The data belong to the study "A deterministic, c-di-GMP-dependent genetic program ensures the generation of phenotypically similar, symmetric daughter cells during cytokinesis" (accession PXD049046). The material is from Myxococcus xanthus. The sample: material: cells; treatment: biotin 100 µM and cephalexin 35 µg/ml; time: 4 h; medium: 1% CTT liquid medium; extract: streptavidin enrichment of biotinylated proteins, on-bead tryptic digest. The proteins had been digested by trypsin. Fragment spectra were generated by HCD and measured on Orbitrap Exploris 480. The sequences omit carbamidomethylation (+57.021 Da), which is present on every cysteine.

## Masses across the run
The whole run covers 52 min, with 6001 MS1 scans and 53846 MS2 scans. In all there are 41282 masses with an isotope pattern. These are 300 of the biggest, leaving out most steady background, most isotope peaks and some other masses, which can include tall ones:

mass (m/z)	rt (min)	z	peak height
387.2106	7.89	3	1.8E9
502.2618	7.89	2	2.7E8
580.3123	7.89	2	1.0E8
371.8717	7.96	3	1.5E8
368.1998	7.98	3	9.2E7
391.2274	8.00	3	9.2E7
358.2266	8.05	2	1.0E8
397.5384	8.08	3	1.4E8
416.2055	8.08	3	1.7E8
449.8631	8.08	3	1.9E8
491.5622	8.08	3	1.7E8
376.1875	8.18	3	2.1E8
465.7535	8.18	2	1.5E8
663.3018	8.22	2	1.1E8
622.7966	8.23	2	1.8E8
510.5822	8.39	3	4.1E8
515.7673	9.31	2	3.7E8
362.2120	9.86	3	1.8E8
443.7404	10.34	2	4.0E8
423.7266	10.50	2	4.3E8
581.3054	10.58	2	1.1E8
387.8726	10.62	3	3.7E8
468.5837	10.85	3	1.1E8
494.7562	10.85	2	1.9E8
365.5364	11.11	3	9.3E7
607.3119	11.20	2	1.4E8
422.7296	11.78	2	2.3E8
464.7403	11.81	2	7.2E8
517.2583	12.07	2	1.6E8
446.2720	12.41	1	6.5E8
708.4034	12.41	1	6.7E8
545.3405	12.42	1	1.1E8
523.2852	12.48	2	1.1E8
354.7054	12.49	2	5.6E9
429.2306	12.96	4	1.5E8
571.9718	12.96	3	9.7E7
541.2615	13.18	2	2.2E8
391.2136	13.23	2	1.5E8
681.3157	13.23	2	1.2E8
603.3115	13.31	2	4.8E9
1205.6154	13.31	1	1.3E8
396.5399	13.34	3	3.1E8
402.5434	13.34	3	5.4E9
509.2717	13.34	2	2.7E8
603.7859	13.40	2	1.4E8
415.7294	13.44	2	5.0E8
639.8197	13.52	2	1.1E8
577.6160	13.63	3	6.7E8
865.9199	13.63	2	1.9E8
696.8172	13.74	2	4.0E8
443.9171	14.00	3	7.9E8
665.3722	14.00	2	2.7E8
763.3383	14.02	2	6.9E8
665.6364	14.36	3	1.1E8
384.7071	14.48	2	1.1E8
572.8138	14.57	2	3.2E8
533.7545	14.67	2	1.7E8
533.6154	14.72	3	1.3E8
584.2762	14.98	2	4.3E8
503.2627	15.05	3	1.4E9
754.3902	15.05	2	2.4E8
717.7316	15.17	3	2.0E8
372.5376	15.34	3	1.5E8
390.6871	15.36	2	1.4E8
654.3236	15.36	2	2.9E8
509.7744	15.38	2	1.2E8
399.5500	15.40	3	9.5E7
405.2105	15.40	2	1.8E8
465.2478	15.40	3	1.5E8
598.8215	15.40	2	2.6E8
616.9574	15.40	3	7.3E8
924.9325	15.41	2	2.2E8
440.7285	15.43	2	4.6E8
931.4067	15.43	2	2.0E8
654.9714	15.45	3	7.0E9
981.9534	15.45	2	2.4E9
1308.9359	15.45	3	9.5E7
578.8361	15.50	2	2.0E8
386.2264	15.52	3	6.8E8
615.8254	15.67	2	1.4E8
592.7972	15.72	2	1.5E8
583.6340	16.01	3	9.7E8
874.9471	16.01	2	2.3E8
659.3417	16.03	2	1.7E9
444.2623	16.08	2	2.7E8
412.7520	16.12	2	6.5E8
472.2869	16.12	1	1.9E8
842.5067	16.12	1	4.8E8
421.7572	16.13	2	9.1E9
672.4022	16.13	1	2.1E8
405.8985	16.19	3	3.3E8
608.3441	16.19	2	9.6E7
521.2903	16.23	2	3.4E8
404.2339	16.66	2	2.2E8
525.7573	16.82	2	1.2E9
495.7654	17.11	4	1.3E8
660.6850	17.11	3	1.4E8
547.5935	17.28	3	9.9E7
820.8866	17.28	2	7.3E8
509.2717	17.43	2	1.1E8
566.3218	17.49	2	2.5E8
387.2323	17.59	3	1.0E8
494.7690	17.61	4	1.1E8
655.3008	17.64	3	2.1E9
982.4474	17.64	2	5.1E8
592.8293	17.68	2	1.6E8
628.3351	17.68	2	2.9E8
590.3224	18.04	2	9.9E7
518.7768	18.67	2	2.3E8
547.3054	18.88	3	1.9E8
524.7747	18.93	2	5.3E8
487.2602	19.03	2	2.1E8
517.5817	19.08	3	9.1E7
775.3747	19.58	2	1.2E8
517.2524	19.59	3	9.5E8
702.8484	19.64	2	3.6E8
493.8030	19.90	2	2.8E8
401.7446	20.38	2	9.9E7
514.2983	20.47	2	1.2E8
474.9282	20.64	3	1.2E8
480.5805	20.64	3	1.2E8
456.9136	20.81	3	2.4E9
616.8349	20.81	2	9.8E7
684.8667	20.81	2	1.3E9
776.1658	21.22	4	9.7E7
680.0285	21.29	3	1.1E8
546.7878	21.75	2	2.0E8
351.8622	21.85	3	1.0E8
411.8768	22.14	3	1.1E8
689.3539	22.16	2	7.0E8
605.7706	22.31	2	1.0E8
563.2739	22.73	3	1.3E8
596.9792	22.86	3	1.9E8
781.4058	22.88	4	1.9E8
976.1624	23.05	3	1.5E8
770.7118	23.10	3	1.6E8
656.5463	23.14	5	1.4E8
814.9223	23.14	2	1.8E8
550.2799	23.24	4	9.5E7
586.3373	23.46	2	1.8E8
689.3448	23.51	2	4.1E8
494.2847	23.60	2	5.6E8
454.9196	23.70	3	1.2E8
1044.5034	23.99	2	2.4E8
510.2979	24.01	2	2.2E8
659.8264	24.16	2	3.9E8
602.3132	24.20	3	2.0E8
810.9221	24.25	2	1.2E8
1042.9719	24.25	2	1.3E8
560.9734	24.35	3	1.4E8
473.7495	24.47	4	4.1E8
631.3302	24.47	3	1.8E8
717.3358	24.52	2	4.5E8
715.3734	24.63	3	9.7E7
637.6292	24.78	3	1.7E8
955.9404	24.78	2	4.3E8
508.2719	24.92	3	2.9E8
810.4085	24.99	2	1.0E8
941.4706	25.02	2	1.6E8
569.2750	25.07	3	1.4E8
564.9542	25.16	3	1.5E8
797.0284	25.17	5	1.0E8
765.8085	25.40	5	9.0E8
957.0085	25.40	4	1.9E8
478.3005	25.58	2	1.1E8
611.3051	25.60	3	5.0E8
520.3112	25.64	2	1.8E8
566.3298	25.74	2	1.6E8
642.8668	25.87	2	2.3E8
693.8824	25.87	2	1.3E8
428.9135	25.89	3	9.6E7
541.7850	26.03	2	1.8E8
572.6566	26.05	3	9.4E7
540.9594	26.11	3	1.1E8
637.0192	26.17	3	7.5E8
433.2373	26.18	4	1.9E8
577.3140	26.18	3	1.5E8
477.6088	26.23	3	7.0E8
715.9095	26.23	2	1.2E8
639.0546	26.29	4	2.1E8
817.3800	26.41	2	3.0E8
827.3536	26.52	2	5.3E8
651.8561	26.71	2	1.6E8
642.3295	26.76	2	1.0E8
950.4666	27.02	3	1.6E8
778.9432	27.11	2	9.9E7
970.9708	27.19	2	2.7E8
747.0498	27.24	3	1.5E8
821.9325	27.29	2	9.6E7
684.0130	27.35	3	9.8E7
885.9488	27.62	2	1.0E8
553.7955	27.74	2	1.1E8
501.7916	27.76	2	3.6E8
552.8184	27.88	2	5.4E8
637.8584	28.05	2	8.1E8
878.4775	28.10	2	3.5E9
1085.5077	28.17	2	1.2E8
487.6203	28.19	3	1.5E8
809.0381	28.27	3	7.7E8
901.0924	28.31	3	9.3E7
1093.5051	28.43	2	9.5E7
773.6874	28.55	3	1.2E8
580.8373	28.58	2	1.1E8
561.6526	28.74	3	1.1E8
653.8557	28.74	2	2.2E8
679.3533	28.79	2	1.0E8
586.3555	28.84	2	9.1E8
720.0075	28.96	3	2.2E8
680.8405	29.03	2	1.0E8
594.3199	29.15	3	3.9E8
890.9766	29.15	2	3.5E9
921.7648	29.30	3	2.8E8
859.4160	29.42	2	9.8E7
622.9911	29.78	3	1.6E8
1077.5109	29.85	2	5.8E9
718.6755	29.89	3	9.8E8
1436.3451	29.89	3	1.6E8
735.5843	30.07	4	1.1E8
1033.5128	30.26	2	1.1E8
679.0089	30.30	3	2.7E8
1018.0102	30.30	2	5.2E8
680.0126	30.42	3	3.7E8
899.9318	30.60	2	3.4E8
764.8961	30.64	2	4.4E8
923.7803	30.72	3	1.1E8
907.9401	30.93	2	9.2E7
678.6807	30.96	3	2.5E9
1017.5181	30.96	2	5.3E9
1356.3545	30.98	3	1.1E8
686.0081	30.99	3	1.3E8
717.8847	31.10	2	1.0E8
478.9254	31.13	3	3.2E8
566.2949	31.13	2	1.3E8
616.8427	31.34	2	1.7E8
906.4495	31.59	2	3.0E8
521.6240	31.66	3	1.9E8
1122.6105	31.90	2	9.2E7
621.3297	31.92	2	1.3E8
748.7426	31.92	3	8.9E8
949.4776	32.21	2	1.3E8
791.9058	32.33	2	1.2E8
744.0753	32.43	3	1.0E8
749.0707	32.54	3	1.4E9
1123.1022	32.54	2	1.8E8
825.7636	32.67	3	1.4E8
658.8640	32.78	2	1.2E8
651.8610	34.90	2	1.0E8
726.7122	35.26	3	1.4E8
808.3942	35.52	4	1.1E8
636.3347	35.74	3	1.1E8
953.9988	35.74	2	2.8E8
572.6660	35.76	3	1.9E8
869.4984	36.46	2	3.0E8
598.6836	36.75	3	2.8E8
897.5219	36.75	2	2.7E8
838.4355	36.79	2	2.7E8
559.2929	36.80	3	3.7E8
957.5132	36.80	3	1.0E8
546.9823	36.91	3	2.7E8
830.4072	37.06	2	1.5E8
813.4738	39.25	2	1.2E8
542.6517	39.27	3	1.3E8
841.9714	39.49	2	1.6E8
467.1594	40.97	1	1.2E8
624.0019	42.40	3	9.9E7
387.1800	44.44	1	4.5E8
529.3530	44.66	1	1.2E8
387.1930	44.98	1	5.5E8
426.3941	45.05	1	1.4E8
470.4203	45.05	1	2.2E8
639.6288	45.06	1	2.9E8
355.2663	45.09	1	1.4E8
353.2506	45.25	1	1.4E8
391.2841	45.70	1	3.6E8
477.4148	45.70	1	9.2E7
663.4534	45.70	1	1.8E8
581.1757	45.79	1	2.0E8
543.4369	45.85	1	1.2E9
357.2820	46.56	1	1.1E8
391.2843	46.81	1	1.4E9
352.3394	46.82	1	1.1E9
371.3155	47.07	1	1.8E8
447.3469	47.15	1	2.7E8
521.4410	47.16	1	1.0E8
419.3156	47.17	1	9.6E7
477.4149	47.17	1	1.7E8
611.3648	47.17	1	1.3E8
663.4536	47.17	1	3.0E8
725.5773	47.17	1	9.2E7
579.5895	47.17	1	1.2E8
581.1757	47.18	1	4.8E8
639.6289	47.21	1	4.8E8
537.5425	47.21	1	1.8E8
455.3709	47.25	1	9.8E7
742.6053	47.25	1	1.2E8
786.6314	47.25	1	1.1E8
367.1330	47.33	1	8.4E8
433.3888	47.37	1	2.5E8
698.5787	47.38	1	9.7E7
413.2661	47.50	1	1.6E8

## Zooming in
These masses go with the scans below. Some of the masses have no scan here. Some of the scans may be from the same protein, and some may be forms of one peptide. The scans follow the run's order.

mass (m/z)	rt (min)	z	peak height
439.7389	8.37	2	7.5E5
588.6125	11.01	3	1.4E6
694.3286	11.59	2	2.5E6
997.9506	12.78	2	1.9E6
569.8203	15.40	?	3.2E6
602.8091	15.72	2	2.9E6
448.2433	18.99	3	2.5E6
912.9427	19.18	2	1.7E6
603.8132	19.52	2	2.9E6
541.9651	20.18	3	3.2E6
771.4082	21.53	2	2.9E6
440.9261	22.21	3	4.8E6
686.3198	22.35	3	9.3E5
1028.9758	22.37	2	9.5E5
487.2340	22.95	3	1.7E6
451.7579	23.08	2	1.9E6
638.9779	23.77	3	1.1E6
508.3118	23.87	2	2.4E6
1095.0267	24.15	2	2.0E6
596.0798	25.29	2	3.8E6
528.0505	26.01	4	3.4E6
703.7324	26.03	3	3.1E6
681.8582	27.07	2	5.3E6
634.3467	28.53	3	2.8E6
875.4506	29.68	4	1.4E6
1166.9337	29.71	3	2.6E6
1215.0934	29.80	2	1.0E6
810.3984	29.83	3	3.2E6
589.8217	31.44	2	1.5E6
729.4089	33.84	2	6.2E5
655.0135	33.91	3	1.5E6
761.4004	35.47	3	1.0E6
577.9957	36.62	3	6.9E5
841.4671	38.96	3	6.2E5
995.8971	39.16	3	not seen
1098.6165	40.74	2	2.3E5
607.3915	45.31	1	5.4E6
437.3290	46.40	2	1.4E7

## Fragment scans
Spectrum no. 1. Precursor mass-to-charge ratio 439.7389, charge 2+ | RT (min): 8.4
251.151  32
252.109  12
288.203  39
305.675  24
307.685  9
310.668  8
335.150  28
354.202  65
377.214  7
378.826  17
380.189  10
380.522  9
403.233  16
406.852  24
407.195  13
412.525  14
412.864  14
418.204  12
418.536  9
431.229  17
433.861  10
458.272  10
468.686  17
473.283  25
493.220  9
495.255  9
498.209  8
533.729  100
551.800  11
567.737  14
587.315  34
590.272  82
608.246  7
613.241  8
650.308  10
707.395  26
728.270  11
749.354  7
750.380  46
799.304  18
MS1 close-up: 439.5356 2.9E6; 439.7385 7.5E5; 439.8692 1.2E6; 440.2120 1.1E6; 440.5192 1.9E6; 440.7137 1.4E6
Possible sequences:
- KYESVPR | 95%
Source protein: histidine kinase (MXAN_0095, Q1DG45)
Annotation: 431.229 (precursor-NH3²⁺), 458.272 (y4), 587.315 (y5), 590.272 (b5-NH3), 750.380 (y6)

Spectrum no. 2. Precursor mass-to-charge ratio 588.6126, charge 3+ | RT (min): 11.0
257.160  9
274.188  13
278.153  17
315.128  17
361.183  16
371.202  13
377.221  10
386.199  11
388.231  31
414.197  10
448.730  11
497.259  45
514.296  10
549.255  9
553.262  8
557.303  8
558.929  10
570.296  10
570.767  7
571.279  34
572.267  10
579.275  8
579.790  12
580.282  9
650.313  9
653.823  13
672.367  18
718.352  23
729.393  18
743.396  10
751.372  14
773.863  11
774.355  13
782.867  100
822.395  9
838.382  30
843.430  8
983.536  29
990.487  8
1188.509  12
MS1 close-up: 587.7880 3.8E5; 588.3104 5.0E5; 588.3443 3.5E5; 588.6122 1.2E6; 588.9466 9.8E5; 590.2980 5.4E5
Possible sequences:
- AQEEARQEATSADVMK | 99%
Source protein: Transcriptional regulator MraZ (mraZ, Q1D0S0)
Annotation: 278.153 (y2), 377.221 (y3), 549.255 (b10-NH3²⁺), 650.313 (y6), 653.823 (y12²⁺), 718.352 (y13²⁺), 751.372 (y7), 773.863 (y14-H2O²⁺), 774.355 (y14-NH3²⁺), 782.867 (y14²⁺), 822.395 (y8), 838.382 (y15-NH3²⁺)

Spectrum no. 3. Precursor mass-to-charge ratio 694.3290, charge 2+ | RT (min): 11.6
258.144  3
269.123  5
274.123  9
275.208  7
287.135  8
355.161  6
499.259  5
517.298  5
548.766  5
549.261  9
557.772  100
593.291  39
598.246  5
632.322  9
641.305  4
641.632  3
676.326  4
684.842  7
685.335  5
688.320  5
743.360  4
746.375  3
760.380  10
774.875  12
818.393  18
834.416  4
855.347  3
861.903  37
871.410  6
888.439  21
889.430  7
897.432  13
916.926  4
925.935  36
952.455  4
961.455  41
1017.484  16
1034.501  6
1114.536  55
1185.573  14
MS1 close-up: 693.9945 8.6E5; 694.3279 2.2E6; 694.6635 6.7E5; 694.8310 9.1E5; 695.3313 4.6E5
Possible sequences:
- AMAPEQQDEQLK | 99%
Source protein: Social motility and stimulation Tgl protein (tgl) (P95324)
Annotation: 274.123 (b3), 355.161 (internal-PEQ), 517.298 (y4), 548.766 (y9-H2O²⁺), 549.261 (y9-NH3²⁺), 557.772 (y9²⁺), 593.291 (y10²⁺), 598.246 (internal-PEQQD), 632.322 (y5), 743.360 (y6-NH3), 760.380 (y6), 871.410 (y7-NH3), 888.439 (y7), 1017.484 (y8), 1114.536 (y9), 1185.573 (y10)

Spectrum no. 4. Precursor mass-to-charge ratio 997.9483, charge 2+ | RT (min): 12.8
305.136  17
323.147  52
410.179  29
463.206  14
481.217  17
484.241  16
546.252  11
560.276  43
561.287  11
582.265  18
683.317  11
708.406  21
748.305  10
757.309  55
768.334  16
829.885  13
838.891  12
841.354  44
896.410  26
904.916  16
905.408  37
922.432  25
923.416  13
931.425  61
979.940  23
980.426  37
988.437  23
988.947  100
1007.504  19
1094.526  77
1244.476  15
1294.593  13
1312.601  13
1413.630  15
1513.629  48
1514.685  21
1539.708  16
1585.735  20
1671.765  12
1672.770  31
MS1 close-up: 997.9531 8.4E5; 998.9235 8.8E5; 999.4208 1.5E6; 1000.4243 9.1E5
Possible sequences: unidentified

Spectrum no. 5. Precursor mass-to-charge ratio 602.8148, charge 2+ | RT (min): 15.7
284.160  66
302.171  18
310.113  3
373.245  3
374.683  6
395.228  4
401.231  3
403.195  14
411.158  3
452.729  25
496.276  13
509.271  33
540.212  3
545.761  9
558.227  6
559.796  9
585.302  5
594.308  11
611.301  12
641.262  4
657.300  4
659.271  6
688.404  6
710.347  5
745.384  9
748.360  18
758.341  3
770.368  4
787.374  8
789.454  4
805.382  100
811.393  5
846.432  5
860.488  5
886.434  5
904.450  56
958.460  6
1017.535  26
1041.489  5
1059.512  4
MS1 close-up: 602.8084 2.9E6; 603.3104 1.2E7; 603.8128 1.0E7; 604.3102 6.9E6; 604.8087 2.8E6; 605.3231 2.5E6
Possible sequences:
- GASEATPMVITK | 90%
Source protein: Uncharacterized protein (BHS09_12460, A0AAE6FYV5)
Annotation: 395.228 (y7²⁺), 594.308 (precursor-NH3²⁺), 688.404 (y6), 789.454 (y7), 860.488 (y8)
Probable second peptide in the scan: STLVGHDTFTK, 2+, precursor 603.31. Ions: 302.171 (b3), 496.276 (y4), 611.301 (y5), 710.347 (b7), 748.360 (y6), 805.382 (y7), 811.393 (b8), 904.450 (y8), 958.460 (b9), 1017.535 (y9), 1059.512 (b10)

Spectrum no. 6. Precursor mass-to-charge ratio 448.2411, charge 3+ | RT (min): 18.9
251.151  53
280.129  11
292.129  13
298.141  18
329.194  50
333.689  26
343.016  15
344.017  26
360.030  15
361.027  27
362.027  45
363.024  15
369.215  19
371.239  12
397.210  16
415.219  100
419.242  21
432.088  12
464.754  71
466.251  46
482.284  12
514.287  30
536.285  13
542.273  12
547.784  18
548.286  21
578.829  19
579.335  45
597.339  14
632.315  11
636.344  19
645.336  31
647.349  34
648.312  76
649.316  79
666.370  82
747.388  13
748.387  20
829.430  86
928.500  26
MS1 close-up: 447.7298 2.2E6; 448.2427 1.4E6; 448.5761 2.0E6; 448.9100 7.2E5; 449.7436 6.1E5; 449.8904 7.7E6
Possible sequences:
- ESVVVYSLHGPR | 99%
Source protein: Adenylate/guanylate cyclase domain-containing protein (HNV28_37010, A0A7Y4MVN6)
Annotation: 251.151 (internal-LH), 298.141 (b3-H2O), 329.194 (y3), 333.689 (y6²⁺), 397.210 (b4-H2O), 415.219 (b4), 464.754 (y8²⁺), 466.251 (y4), 514.287 (b5), 579.335 (y5), 666.370 (y6), 829.430 (y7), 928.500 (y8)

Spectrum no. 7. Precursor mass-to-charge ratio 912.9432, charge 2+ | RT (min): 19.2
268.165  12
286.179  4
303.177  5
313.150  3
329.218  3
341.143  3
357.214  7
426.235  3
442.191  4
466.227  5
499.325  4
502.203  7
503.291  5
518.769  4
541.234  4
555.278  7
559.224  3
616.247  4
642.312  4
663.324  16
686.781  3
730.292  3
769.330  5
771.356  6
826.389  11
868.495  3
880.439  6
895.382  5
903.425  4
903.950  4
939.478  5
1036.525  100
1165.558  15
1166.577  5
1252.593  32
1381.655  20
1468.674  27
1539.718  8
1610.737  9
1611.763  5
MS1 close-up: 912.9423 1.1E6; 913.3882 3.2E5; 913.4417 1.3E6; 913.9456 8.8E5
Possible sequences:
- ITAASESEPLYCTVQR | 99%
Source protein: histidine kinase (MXAN_0095, Q1DG45)
Annotation: 268.165 (b3-H2O), 286.179 (b3), 303.177 (y2), 329.218 (a4), 357.214 (b4), 426.235 (b5-H2O), 503.291 (y4), 518.769 (y8²⁺), 555.278 (b6-H2O), 642.312 (b7-H2O), 663.324 (y5), 771.356 (b8-H2O), 826.389 (y6), 903.950 (precursor-H2O²⁺), 939.478 (y7), 1036.525 (y8), 1165.558 (y9), 1252.593 (y10), 1381.655 (y11), 1468.674 (y12), 1539.718 (y13), 1610.737 (y14)

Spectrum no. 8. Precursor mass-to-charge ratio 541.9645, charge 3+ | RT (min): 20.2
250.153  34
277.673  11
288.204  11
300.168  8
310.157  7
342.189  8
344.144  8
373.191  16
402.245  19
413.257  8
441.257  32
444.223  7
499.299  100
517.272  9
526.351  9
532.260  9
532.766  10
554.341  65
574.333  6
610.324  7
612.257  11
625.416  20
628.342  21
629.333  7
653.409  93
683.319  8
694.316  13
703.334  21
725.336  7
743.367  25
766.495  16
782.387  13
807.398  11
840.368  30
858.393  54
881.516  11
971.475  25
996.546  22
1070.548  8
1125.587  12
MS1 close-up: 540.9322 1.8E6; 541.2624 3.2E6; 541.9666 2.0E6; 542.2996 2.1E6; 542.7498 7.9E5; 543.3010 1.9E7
Possible sequences:
- RGQVLVIDDEPAVGR | 99%
Source protein: histidine kinase (MXAN_0095, Q1DG45)
Annotation: 250.153 (y5²⁺), 277.673 (b5²⁺), 342.189 (b3), 344.144 (internal-IDD), 402.245 (y4), 441.257 (b4), 499.299 (y5), 554.341 (b5), 610.324 (y6-H2O), 625.416 (a6), 628.342 (y6), 653.409 (b6), 743.367 (y7), 766.495 (b7), 858.393 (y8), 881.516 (b8), 971.475 (y9), 996.546 (b9), 1070.548 (y10), 1125.587 (b10)

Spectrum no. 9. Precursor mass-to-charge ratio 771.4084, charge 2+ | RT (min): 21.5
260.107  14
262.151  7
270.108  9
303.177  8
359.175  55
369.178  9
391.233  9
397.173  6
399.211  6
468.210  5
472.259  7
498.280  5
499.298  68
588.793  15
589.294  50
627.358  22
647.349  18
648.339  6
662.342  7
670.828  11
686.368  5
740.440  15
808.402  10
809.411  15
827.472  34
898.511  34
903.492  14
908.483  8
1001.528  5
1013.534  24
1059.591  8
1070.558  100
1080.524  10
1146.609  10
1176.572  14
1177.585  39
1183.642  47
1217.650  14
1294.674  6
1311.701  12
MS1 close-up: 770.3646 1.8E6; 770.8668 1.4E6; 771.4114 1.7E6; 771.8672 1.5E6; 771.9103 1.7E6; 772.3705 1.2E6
Possible sequences:
- VMQLGDASLQPVQR | 99%
Source protein: Adenylate/guanylate cyclase domain-containing protein (HNV28_37010, A0A7Y4MVN6)
Annotation: 260.107 (internal-MQ), 303.177 (y2), 359.175 (b3), 472.259 (b4), 499.298 (y4), 627.358 (y5), 647.349 (y12-H2O²⁺), 740.440 (y6), 827.472 (y7), 898.511 (y8), 1013.534 (y9), 1070.558 (y10), 1183.642 (y11), 1294.674 (y12-NH3), 1311.701 (y12)

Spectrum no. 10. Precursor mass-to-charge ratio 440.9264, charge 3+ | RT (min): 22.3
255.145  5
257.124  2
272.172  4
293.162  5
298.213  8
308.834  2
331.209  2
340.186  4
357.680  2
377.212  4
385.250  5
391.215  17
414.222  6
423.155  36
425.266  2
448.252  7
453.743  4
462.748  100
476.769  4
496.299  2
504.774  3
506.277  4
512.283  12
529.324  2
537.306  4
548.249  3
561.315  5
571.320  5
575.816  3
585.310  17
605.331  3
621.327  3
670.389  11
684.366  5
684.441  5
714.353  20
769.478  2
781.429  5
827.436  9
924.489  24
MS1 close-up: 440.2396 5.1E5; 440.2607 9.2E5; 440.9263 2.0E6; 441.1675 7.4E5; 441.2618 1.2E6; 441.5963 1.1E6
Possible sequences:
- ALLVPLEHATTR | 99%
Source protein: Porphobilinogen deaminase (hemC, Q1D8Z8)
Annotation: 293.162 (y5²⁺), 298.213 (b3), 340.186 (internal-PLE), 357.680 (y6²⁺), 377.212 (y3), 414.222 (y7²⁺), 448.252 (y4), 453.743 (y8-H2O²⁺), 462.748 (y8²⁺), 512.283 (y9²⁺), 585.310 (y5), 714.353 (y6), 827.436 (y7), 924.489 (y8)

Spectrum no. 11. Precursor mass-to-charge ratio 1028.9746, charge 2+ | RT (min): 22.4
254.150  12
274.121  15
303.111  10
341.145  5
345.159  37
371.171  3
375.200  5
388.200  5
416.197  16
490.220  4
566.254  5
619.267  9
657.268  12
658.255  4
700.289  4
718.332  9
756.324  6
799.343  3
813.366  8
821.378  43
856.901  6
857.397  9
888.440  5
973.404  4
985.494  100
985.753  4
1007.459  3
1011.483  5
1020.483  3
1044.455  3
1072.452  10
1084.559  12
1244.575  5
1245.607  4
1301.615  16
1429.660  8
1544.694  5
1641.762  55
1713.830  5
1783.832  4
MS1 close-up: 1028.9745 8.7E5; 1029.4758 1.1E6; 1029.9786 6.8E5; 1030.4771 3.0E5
Possible sequences:
- LCAAPDQGCVPGLVEDEAR | 99%
Source protein: histidine kinase (MXAN_0095, Q1DG45)
Annotation: 254.150 (internal-VPG), 274.121 (b2), 303.111 (internal-CAA), 341.145 (internal-PDQ), 345.159 (b3), 375.200 (y3), 388.200 (a4), 416.197 (b4), 490.220 (y4), 619.267 (y5), 657.268 (internal-PDQGCV), 718.332 (y6), 756.324 (b7), 813.366 (b8), 821.378 (y15²⁺), 856.901 (y16²⁺), 857.397 (y16²⁺ iso1), 888.440 (y8), 973.404 (b9), 985.494 (y9), 1044.455 (a10), 1072.452 (b10), 1084.559 (y10), 1244.575 (y11), 1301.615 (y12), 1429.660 (y13), 1544.694 (y14), 1641.762 (y15), 1783.832 (y17)

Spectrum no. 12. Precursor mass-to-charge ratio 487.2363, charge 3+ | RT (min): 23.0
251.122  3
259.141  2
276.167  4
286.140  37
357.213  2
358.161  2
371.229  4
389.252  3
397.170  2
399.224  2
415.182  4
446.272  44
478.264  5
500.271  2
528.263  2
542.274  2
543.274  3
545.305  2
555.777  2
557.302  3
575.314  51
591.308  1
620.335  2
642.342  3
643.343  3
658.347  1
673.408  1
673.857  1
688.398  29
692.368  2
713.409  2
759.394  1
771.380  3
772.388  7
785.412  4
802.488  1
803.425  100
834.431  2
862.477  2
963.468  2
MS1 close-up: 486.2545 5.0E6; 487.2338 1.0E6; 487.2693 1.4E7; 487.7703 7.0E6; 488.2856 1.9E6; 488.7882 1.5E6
Possible sequences:
- MFAFEDVTESKR | 90%
Source protein: histidine kinase (MXAN_0095, Q1DG45)
Annotation: 251.122 (a2), 555.777 (y9²⁺), 620.335 (y5), 834.431 (y7), 963.468 (y8)
Probable second peptide in the scan: GIDLEGLTR, 2+, precursor 487.27. Ions: 276.167 (y2), 286.140 (b3), 389.252 (y3), 399.224 (b4), 446.272 (y4), 528.263 (b5), 575.314 (y5), 688.398 (y6), 803.425 (y7)

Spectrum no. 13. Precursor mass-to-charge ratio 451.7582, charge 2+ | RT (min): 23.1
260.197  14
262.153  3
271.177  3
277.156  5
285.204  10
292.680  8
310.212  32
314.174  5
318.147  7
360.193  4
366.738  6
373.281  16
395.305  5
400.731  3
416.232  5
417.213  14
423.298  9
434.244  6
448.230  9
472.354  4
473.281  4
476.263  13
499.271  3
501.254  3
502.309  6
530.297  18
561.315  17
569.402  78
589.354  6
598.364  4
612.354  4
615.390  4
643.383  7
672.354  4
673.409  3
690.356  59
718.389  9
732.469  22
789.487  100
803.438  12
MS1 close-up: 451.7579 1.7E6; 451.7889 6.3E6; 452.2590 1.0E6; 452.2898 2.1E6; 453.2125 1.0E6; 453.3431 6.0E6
Possible sequences:
- VIELWSR | 99%
Source protein: Transcriptional regulator MraZ (mraZ, Q1D0S0)
Annotation: 262.153 (y2), 448.230 (y3), 561.315 (y4), 690.356 (y5), 803.438 (y6)
Probable second peptide in the scan: IGYPVIIK, 2+, precursor 451.79. Ions: 260.197 (y2), 373.281 (y3), 530.297 (b5), 569.402 (y5), 643.383 (b6), 732.469 (y6), 789.487 (y7)

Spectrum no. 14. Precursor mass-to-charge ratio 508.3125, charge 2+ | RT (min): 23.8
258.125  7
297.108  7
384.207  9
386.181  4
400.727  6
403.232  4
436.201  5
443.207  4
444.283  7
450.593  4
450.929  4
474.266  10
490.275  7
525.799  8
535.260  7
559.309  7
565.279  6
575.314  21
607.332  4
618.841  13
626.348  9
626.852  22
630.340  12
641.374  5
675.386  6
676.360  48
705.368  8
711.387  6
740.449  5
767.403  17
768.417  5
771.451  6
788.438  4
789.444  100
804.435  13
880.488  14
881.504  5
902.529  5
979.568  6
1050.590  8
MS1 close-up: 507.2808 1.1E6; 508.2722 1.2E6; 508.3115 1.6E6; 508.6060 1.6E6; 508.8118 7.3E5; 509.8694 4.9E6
Possible sequences:
- LILTTALDR | 99%
Source protein: Transcriptional regulator MraZ (mraZ, Q1D0S0)
Annotation: 403.232 (y3), 474.266 (y4), 575.314 (y5), 676.360 (y6), 789.444 (y7), 902.529 (y8)
Probable second peptide in the scan: TGGAWAVIHADSLPK, 3+, precursor 508.27. Ions: 444.283 (y4), 559.309 (y5), 630.340 (y6), 767.403 (y7), 880.488 (y8), 1050.590 (y10)

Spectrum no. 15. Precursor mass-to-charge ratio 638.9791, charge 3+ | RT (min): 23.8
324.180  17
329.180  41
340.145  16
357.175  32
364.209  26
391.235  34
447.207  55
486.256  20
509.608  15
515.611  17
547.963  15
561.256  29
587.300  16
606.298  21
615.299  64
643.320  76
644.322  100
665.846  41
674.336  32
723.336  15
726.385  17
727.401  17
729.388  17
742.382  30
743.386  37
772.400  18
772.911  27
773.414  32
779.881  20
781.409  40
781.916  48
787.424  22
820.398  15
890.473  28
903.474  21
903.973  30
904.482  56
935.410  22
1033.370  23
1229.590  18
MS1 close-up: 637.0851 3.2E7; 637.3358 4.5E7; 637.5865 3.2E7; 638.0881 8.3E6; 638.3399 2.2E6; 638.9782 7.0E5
Possible sequences:
- AGDIITDPDTEILNPGHH | 90%
Source protein: DNA-directed RNA polymerase subunit alpha (rpoA, Q1D748)
Annotation: 329.180 (a4), 357.175 (b4), 447.207 (y4), 561.256 (y5), 606.298 (y11-H2O²⁺), 615.299 (y11²⁺), 674.336 (y6), 723.336 (y13²⁺), 779.881 (y14²⁺), 787.424 (y7), 1229.590 (y11)

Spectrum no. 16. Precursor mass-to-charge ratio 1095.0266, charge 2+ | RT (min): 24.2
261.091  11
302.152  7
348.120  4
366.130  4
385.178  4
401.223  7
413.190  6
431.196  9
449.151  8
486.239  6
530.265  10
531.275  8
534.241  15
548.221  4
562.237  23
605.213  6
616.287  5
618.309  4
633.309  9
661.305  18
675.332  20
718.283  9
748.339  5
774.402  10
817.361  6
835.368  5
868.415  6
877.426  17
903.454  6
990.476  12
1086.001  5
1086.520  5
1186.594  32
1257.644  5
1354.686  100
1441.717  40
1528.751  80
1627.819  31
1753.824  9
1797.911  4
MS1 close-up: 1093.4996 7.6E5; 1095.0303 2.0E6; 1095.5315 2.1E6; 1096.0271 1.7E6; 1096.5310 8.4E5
Possible sequences: not identified

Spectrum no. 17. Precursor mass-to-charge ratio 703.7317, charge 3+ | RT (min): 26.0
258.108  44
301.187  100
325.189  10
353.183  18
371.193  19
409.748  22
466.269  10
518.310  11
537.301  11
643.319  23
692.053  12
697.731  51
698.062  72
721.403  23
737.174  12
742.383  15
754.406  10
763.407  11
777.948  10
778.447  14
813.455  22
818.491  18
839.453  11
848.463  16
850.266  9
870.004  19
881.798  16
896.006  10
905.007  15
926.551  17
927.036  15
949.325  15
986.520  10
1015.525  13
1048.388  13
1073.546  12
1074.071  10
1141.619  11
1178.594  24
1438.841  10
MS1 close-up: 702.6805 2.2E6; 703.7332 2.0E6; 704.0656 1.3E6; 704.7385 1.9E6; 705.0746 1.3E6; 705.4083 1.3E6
Possible sequences:
- EQILALHTSLNAPHVAIPGK | 90%
Source protein: Social motility and stimulation Tgl protein (tgl) (P95324)
Annotation: 258.108 (b2), 301.187 (y3), 353.183 (b3-H2O), 371.193 (b3), 409.748 (y8²⁺), 466.269 (b4-H2O), 518.310 (internal-PHVAI), 537.301 (b5-H2O), 697.731 (precursor-H2O³⁺), 698.062 (precursor-NH3³⁺), 721.403 (y14²⁺), 754.406 (b14-H2O²⁺), 763.407 (b14²⁺), 777.948 (y15²⁺), 778.447 (y15²⁺ iso1), 813.455 (y16²⁺), 818.491 (y8), 839.453 (b16-H2O²⁺), 848.463 (b16²⁺), 870.004 (y17²⁺), 896.006 (b17-H2O²⁺), 905.007 (b17²⁺), 926.551 (y18²⁺)

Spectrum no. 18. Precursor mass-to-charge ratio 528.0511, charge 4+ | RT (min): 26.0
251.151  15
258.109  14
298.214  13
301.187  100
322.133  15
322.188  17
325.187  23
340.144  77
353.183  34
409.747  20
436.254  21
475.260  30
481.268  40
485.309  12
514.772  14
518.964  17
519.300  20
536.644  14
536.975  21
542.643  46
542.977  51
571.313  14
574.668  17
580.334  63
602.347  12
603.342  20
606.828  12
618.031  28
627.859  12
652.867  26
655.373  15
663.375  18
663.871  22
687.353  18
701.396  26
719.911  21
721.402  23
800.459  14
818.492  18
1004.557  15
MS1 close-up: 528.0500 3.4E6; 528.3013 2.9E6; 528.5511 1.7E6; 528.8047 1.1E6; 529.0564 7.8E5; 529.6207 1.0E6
The same neutral mass as scan 17, in a different charge state and at about the same time. Recurring here: scan 17's b2, y3, y8, y8²⁺ and y14²⁺.
Possible sequences:
- EQILALHTSLNAPHVAIPGK | 99%
Source protein: Social motility and stimulation Tgl protein (tgl) (P95324)
Annotation: 251.151 (internal-LH), 258.109 (b2), 298.214 (internal-ILA), 301.187 (y3), 322.188 (internal-ALH), 353.183 (b3-H2O), 409.747 (y8²⁺), 481.268 (y14³⁺), 485.309 (y5), 518.964 (y15³⁺), 519.300 (y15³⁺ iso1), 542.643 (y16³⁺), 542.977 (y16³⁺ iso1), 580.334 (y17³⁺), 602.347 (y12²⁺), 618.031 (y18³⁺), 652.867 (y13²⁺), 721.402 (y14²⁺), 818.492 (y8)

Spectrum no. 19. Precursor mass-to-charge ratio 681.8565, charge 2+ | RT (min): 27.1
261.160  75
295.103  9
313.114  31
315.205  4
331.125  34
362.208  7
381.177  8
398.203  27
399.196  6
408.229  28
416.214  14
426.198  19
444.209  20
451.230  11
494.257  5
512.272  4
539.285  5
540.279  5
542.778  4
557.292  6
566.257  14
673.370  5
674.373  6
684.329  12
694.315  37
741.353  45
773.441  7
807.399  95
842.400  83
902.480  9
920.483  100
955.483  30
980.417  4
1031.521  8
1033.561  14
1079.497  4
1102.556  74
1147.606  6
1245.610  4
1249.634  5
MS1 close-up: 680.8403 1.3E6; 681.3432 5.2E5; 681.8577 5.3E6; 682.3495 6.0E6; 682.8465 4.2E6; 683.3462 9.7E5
Possible sequences:
- FIFITGGSYTTR | 99%
Source protein: histidine kinase (MXAN_0095, Q1DG45)
Annotation: 261.160 (b2), 362.208 (internal-FIT), 408.229 (b3), 540.279 (y4), 542.778 (y10-H2O²⁺), 684.329 (y6), 741.353 (y7), 842.400 (y8), 955.483 (y9), 1102.556 (y10)

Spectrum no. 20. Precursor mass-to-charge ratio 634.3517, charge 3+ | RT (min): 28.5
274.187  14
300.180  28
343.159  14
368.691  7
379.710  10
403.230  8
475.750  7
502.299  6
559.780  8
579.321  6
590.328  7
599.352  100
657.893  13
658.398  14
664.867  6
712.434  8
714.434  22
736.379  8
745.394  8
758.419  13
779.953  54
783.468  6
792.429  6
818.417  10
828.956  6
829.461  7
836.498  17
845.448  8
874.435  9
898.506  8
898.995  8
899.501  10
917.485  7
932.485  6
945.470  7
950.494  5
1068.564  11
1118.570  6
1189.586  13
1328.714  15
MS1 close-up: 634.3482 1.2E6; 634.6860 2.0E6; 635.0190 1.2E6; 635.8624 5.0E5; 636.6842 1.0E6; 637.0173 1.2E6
Possible sequences:
- MLEAKPYGLDALPVEVR | 90%
Source protein: SSD domain-containing protein (BHS09_18490, A0AAE6G0U4)
Annotation: 274.187 (y2), 300.180 (y5²⁺), 403.230 (y3), 502.299 (y4), 559.780 (b10²⁺), 599.352 (y5), 664.867 (y12²⁺), 712.434 (y6), 783.468 (y7), 828.956 (y15²⁺), 829.461 (y15²⁺ iso1), 898.506 (y8), 1118.570 (b10), 1189.586 (b11), 1328.714 (y12)

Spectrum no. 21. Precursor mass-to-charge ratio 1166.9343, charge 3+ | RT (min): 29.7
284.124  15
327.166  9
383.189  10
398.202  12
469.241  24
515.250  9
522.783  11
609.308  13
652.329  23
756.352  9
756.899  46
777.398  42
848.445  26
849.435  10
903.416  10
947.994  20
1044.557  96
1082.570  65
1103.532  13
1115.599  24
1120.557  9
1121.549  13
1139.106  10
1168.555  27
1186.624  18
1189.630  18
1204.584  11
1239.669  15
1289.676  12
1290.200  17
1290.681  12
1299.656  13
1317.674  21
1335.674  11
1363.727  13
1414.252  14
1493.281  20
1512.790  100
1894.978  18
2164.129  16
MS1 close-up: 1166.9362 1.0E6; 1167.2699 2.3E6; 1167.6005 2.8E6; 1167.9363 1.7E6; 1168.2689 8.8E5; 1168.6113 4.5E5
Possible sequences:
- SELGQGTTFTVTLPTAPDAVPTQAAPVAPAPHAER | 90%
Source protein: histidine kinase (MXAN_0095, Q1DG45)
Annotation: 284.124 (internal-APD), 327.166 (internal-PTQ), 398.202 (internal-PTQA), 469.241 (internal-PTQAA), 515.250 (b5), 522.783 (y10²⁺), 609.308 (y5), 756.352 (b8-H2O), 756.899 (y15²⁺), 777.398 (y7), 848.445 (y8), 903.416 (b9-H2O), 947.994 (y19²⁺), 1044.557 (y10), 1082.570 (y22²⁺), 1103.532 (b11-H2O), 1115.599 (y11), 1121.549 (b11), 1139.106 (y23²⁺), 1186.624 (y12), 1189.630 (y24²⁺), 1204.584 (b12-H2O), 1289.676 (y26²⁺), 1317.674 (b13-H2O), 1335.674 (b13), 1512.790 (y15), 1894.978 (y19), 2164.129 (y22)

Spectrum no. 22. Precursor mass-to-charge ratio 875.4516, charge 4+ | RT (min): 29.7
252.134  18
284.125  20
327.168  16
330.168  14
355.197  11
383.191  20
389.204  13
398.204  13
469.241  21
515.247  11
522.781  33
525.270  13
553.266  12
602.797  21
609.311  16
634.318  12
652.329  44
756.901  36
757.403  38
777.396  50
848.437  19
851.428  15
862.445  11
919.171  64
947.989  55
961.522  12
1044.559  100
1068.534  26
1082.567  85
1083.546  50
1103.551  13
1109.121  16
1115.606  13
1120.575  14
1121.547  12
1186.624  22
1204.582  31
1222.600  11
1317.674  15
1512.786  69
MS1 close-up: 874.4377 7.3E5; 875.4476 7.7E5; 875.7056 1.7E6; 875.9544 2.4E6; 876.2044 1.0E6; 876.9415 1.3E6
Same neutral mass as scan 21, in a different charge state and at about the same time. Recurring here: that scan's y10, y10²⁺, y11, y12, y15, y15²⁺, y19²⁺ and y22²⁺.
Possible sequences:
- SELGQGTTFTVTLPTAPDAVPTQAAPVAPAPHAER | 90%
Source protein: histidine kinase (MXAN_0095, Q1DG45)
Annotation: 284.125 (internal-APD), 327.168 (internal-PTQ), 330.168 (b3), 383.191 (internal-PDAV), 389.204 (y7²⁺), 398.204 (internal-PTQA), 469.241 (internal-PTQAA), 515.247 (b5), 522.781 (y10²⁺), 553.266 (internal-PTAPDA), 609.311 (y5), 756.901 (y15²⁺), 757.403 (y15²⁺ iso1), 777.396 (y7), 848.437 (y8), 947.989 (y19²⁺), 1044.559 (y10), 1082.567 (y22²⁺), 1103.551 (b11-H2O), 1115.606 (y11), 1121.547 (b11), 1186.624 (y12), 1204.582 (b12-H2O), 1222.600 (b12), 1317.674 (b13-H2O), 1512.786 (y15)

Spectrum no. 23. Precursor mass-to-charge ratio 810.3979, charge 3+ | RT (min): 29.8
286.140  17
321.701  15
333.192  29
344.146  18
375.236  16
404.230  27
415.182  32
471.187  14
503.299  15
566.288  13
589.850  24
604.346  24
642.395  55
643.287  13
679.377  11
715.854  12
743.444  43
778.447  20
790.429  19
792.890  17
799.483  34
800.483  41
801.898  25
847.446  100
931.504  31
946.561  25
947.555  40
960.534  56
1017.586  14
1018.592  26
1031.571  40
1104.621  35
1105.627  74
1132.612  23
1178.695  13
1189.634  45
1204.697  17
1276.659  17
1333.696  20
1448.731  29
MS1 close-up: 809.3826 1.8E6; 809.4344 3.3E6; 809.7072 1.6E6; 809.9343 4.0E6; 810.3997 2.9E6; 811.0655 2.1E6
Possible sequences:
- AGPPGSVLVDVSDSGCGMTPAVLSR | 90%
Source protein: histidine kinase (MXAN_0095, Q1DG45)
Annotation: 321.701 (y6²⁺), 375.236 (y3), 642.395 (y6), 679.377 (b8), 743.444 (y7), 778.447 (b9), 931.504 (y9)
Probable second peptide in the scan: AVDEVSAFGGIVALNR, 2+, precursor 809.44. Ions: 286.140 (b3), 415.182 (b4), 799.483 (y8), 1017.586 (y10), 1104.621 (y11)

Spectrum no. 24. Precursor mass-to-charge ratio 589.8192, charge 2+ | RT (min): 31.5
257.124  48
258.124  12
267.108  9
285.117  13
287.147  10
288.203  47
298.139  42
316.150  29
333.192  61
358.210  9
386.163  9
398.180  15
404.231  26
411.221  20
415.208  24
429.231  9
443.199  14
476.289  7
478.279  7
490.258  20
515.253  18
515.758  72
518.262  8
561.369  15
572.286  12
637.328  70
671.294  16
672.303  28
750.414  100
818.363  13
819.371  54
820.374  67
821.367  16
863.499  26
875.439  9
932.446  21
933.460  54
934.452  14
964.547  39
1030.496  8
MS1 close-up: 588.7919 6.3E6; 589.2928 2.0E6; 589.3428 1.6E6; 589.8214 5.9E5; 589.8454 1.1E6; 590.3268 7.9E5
Possible sequences:
- DVTILFSDIR | 90%
Source protein: Adenylate/guanylate cyclase domain-containing protein (HNV28_37010, A0A7Y4MVN6)
Annotation: 288.203 (y2), 298.139 (b3-H2O), 316.150 (b3), 411.221 (b4-H2O), 429.231 (b4), 490.258 (y4), 637.328 (y5), 750.414 (y6), 863.499 (y7), 964.547 (y8)

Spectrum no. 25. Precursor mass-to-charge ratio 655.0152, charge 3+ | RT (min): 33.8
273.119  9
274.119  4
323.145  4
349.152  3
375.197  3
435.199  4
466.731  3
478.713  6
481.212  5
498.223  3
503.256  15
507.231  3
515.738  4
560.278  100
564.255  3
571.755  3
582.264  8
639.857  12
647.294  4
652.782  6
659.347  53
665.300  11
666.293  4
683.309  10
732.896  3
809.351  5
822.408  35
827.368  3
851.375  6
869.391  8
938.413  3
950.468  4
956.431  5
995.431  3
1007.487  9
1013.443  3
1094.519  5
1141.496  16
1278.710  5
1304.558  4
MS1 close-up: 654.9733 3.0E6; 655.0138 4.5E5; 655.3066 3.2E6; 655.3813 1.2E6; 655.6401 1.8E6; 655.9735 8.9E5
Possible sequences:
- GPSSVAWPATLHDAEALLK | 60%
Source protein: histidine kinase (MXAN_0095, Q1DG45), if the peptide is right
Annotation: 639.857 (y12²⁺), 732.896 (y13²⁺), 1278.710 (y12)
Probable second peptide in the scan: NAHSATTWSGQYVGGAEAR, 3+, precursor 654.97. Ions: 323.145 (b3), 375.197 (y3), 481.212 (b5), 503.256 (y5), 560.278 (y6), 582.264 (b6), 659.347 (y7), 683.309 (b7), 822.408 (y8), 869.391 (b8), 950.468 (y9), 1007.487 (y10), 1013.443 (b10), 1094.519 (y11), 1141.496 (b11), 1304.558 (b12)

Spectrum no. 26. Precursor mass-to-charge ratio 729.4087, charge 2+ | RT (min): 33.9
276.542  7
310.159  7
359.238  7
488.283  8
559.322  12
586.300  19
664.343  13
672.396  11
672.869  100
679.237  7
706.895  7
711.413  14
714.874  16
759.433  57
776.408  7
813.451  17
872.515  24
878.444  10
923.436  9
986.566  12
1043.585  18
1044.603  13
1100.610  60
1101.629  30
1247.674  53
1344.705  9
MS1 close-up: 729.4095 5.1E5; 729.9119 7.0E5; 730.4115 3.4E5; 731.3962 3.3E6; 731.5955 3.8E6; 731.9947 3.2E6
Possible sequences:
- LPFGGNLSLAELAR | 99%
Source protein: ABC transporter substrate-binding protein (BHS09_00475, A0AAF1D7Z2)
Annotation: 359.238 (y3), 488.283 (y4), 559.322 (y5), 586.300 (b6), 664.343 (y13-NH3²⁺), 672.396 (y6), 672.869 (y13²⁺), 759.433 (y7), 872.515 (y8), 986.566 (y9), 1043.585 (y10), 1100.610 (y11), 1247.674 (y12), 1344.705 (y13)

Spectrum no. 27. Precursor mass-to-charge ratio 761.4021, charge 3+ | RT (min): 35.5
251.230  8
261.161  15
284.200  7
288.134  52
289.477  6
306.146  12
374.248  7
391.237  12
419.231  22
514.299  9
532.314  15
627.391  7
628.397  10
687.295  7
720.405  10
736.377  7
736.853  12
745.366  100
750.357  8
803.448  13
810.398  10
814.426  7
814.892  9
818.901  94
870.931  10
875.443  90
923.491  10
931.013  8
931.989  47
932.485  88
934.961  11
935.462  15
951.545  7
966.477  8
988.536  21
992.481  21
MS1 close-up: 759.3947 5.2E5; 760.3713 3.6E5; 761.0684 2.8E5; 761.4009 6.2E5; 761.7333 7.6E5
Possible sequences:
- GTFLLLFPSVSNSDTEELRR at M+1 | 90%
Source protein: SSD domain-containing protein (BHS09_18490, A0AAE6G0U4)
Annotation: 261.161 (internal-FL), 288.134 (b3-H2O), 306.146 (b3), 374.248 (internal-FLL), 391.237 (a4), 419.231 (b4), 514.299 (b5-H2O), 532.314 (b5), 627.391 (b6-H2O), 628.397 (b6-H2O iso1), 736.853 (y13-NH3²⁺), 745.366 (y13²⁺), 803.448 (y6), 810.398 (y14-NH3²⁺), 818.901 (y14²⁺), 875.443 (y15²⁺), 931.989 (y16²⁺), 932.485 (y16²⁺ iso1), 988.536 (y17²⁺)

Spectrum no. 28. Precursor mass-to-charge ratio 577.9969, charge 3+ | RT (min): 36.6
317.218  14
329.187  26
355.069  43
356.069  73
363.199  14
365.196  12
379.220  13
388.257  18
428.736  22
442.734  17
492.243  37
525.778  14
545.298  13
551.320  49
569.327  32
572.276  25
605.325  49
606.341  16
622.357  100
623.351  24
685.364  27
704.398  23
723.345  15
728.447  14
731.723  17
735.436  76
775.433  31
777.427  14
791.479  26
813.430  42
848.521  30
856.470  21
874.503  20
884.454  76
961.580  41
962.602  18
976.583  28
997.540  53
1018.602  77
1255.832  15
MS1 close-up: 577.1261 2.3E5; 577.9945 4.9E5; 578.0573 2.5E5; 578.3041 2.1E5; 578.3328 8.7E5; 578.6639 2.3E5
Possible sequences:
- TREQGLAGALLAYAGLK | 99%
Source protein: Porphobilinogen deaminase (hemC, Q1D8Z8)
Annotation: 317.218 (y3), 388.257 (y4), 442.734 (b9²⁺), 551.320 (y5), 572.276 (b5), 605.325 (y6-NH3), 622.357 (y6), 685.364 (b6), 735.436 (y7), 813.430 (b8), 848.521 (y8), 856.470 (a9), 884.454 (b9), 976.583 (y10), 997.540 (b10)
Probable second peptide in the scan: HGGILQYVLR, 2+, precursor 578.33. Ions: 365.196 (b4), 606.341 (b6), 791.479 (y6), 961.580 (y8), 1018.602 (y9)

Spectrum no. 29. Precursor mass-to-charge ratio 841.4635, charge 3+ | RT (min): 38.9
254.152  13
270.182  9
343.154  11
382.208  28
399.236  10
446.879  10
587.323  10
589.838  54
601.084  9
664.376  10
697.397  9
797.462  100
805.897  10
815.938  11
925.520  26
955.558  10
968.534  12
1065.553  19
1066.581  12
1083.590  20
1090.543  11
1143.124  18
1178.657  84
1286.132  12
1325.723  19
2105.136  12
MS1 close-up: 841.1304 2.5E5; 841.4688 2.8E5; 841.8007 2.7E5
Possible sequences:
- VAVIGQDLADTLFPGVQPLGQNIR at M+1 | 90%
Source protein: ABC transporter substrate-binding protein (BHS09_00475, A0AAF1D7Z2)
Annotation: 254.152 (internal-PGV), 270.182 (b3), 382.208 (internal-PGVQ), 399.236 (y7²⁺), 587.323 (y5), 589.838 (y11²⁺), 797.462 (y7), 925.520 (y8), 968.534 (y18-H2O²⁺), 1065.553 (b11-H2O), 1178.657 (y11), 1325.723 (y12)

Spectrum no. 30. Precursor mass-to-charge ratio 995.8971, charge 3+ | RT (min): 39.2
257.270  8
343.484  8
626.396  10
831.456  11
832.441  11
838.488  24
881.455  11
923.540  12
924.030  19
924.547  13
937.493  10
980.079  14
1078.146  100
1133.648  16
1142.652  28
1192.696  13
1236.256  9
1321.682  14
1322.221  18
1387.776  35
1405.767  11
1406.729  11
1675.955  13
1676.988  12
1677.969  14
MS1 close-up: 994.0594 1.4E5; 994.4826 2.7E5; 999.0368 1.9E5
Possible sequences:
- LVSTDSVEPVLGLPFQHQVVTLAPLVAR | 60%
Source protein: ribose-phosphate diphosphokinase (HNV28_27255, A0A7Y4INC1), if the peptide is right
Annotation: 626.396 (y6), 838.488 (y15²⁺), 923.540 (y17²⁺), 980.079 (y18²⁺), 1078.146 (y20²⁺), 1133.648 (y21-H2O²⁺), 1142.652 (y21²⁺), 1675.955 (y15)

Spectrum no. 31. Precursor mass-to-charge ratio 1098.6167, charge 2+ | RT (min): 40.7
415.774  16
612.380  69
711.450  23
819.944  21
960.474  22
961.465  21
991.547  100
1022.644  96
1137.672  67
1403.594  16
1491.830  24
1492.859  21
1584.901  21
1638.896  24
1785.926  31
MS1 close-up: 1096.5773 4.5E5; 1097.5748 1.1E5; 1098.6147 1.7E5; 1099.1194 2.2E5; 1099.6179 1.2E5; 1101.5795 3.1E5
Possible sequences:
- TLPVFFK[+226.0776]DPTLVPAVVAR | 40%
Source protein: Social motility and stimulation Tgl protein (tgl) (P95324), if the peptide is right
Annotation: 612.380 (y6), 711.450 (y7), 991.547 (y16²⁺), 1491.830 (y12), 1638.896 (y13)

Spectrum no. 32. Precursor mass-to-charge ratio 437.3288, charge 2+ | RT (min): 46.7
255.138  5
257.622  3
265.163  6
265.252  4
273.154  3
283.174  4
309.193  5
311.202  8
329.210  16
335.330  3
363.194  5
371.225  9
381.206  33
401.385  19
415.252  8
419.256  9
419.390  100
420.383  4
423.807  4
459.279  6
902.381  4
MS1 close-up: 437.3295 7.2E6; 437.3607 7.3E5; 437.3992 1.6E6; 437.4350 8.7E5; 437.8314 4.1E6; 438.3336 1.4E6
Possible sequences: no peptide assigned

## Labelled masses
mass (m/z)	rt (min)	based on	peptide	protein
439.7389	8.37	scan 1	KYESVPR	histidine kinase (Q1DG45)
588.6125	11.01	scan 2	AQEEARQEATSADVMK	mraZ
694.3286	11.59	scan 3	AMAPEQQDEQLK	Social motility and stimulation Tgl protein (tgl) (P95324)
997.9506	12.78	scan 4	no label	-
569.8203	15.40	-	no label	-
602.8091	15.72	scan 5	GASEATPMVITK	Uncharacterized protein (A0AAE6FYV5)
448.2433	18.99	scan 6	ESVVVYSLHGPR	Adenylate/guanylate cyclase domain-containing protein (A0A7Y4MVN6)
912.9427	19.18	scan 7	ITAASESEPLYCTVQR	histidine kinase (Q1DG45)
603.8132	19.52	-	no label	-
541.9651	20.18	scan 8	RGQVLVIDDEPAVGR	histidine kinase (Q1DG45)
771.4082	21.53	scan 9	VMQLGDASLQPVQR	Adenylate/guanylate cyclase domain-containing protein (A0A7Y4MVN6)
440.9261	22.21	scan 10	ALLVPLEHATTR	hemC
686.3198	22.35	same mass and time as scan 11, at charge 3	LCAAPDQGCVPGLVEDEAR	histidine kinase (Q1DG45)
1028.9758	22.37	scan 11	LCAAPDQGCVPGLVEDEAR	histidine kinase (Q1DG45)
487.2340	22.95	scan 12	MFAFEDVTESKR	histidine kinase (Q1DG45)
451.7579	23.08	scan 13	VIELWSR	mraZ
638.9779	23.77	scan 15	AGDIITDPDTEILNPGHH	rpoA
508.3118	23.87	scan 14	LILTTALDR	mraZ
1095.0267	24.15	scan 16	no label	-
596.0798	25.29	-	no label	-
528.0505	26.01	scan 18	EQILALHTSLNAPHVAIPGK	Social motility and stimulation Tgl protein (tgl) (P95324)
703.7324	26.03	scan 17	EQILALHTSLNAPHVAIPGK	Social motility and stimulation Tgl protein (tgl) (P95324)
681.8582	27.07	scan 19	FIFITGGSYTTR	histidine kinase (Q1DG45)
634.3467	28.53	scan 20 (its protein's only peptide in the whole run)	MLEAKPYGLDALPVEVR	SSD domain-containing protein (A0AAE6G0U4) (rests on one peptide)
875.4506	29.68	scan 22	SELGQGTTFTVTLPTAPDAVPTQAAPVAPAPHAER	histidine kinase (Q1DG45)
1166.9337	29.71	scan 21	SELGQGTTFTVTLPTAPDAVPTQAAPVAPAPHAER	histidine kinase (Q1DG45)
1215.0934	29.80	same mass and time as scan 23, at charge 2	AGPPGSVLVDVSDSGCGMTPAVLSR	histidine kinase (Q1DG45)
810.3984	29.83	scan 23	AGPPGSVLVDVSDSGCGMTPAVLSR	histidine kinase (Q1DG45)
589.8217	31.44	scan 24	DVTILFSDIR	Adenylate/guanylate cyclase domain-containing protein (A0A7Y4MVN6)
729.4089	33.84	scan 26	LPFGGNLSLAELAR	ABC transporter substrate-binding protein (A0AAF1D7Z2)
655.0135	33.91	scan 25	GPSSVAWPATLHDAEALLK (uncertain)	histidine kinase (Q1DG45), if the peptide is right
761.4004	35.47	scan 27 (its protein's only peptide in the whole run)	GTFLLLFPSVSNSDTEELRR at M+1	SSD domain-containing protein (A0AAE6G0U4) (rests on one peptide)
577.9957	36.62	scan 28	TREQGLAGALLAYAGLK	hemC
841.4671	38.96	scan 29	VAVIGQDLADTLFPGVQPLGQNIR at M+1	ABC transporter substrate-binding protein (A0AAF1D7Z2)
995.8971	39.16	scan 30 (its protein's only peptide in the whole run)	LVSTDSVEPVLGLPFQHQVVTLAPLVAR (uncertain)	ribose-phosphate diphosphokinase (A0A7Y4INC1), if the peptide is right (rests on one peptide)
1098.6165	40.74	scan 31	TLPVFFK[+226.0776]DPTLVPAVVAR (only a guess)	Social motility and stimulation Tgl protein (tgl) (P95324), if the peptide is right
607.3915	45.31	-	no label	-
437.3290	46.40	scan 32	no label	-

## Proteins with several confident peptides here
- Scans 1, 7, 8, 11, 12, 19, 21, 22 and 23: 8 peptides of histidine kinase (MXAN_0095, Q1DG45). These scans cover residues 102-117, 192-210, 235-246, 502-508, 547-571, 608-657 and 720-731 of its 768 residues. Scan 25 may belong here too.
- Scans 2, 13 and 14: 3 peptides of Transcriptional regulator MraZ (mraZ, Q1D0S0). These scans cover residues 34-42, 115-121 and 127-142 of its 150 residues.
- Scans 3, 17 and 18: 2 peptides of Social motility and stimulation Tgl protein (tgl) (P95324). These scans cover residues 16-35 and 108-119 of its 155 residues. Scan 31 may belong here too.
- Scans 6, 9 and 24: 3 peptides of Adenylate/guanylate cyclase domain-containing protein (HNV28_37010, A0A7Y4MVN6). These scans cover residues 220-243 and 407-418 of its 433 residues.
- Scans 10 and 28: 2 peptides of Porphobilinogen deaminase (hemC, Q1D8Z8). These scans cover residues 158-174 and 213-224 of its 314 residues.
- Scans 20 and 27: 2 peptides of SSD domain-containing protein (BHS09_18490, A0AAE6G0U4). These scans cover residues 617-633 and 643-662 of its 885 residues.
- Scans 26 and 29: 2 peptides of ABC transporter substrate-binding protein (BHS09_00475, A0AAF1D7Z2). These scans cover residues 67-80 and 157-180 of its 406 residues.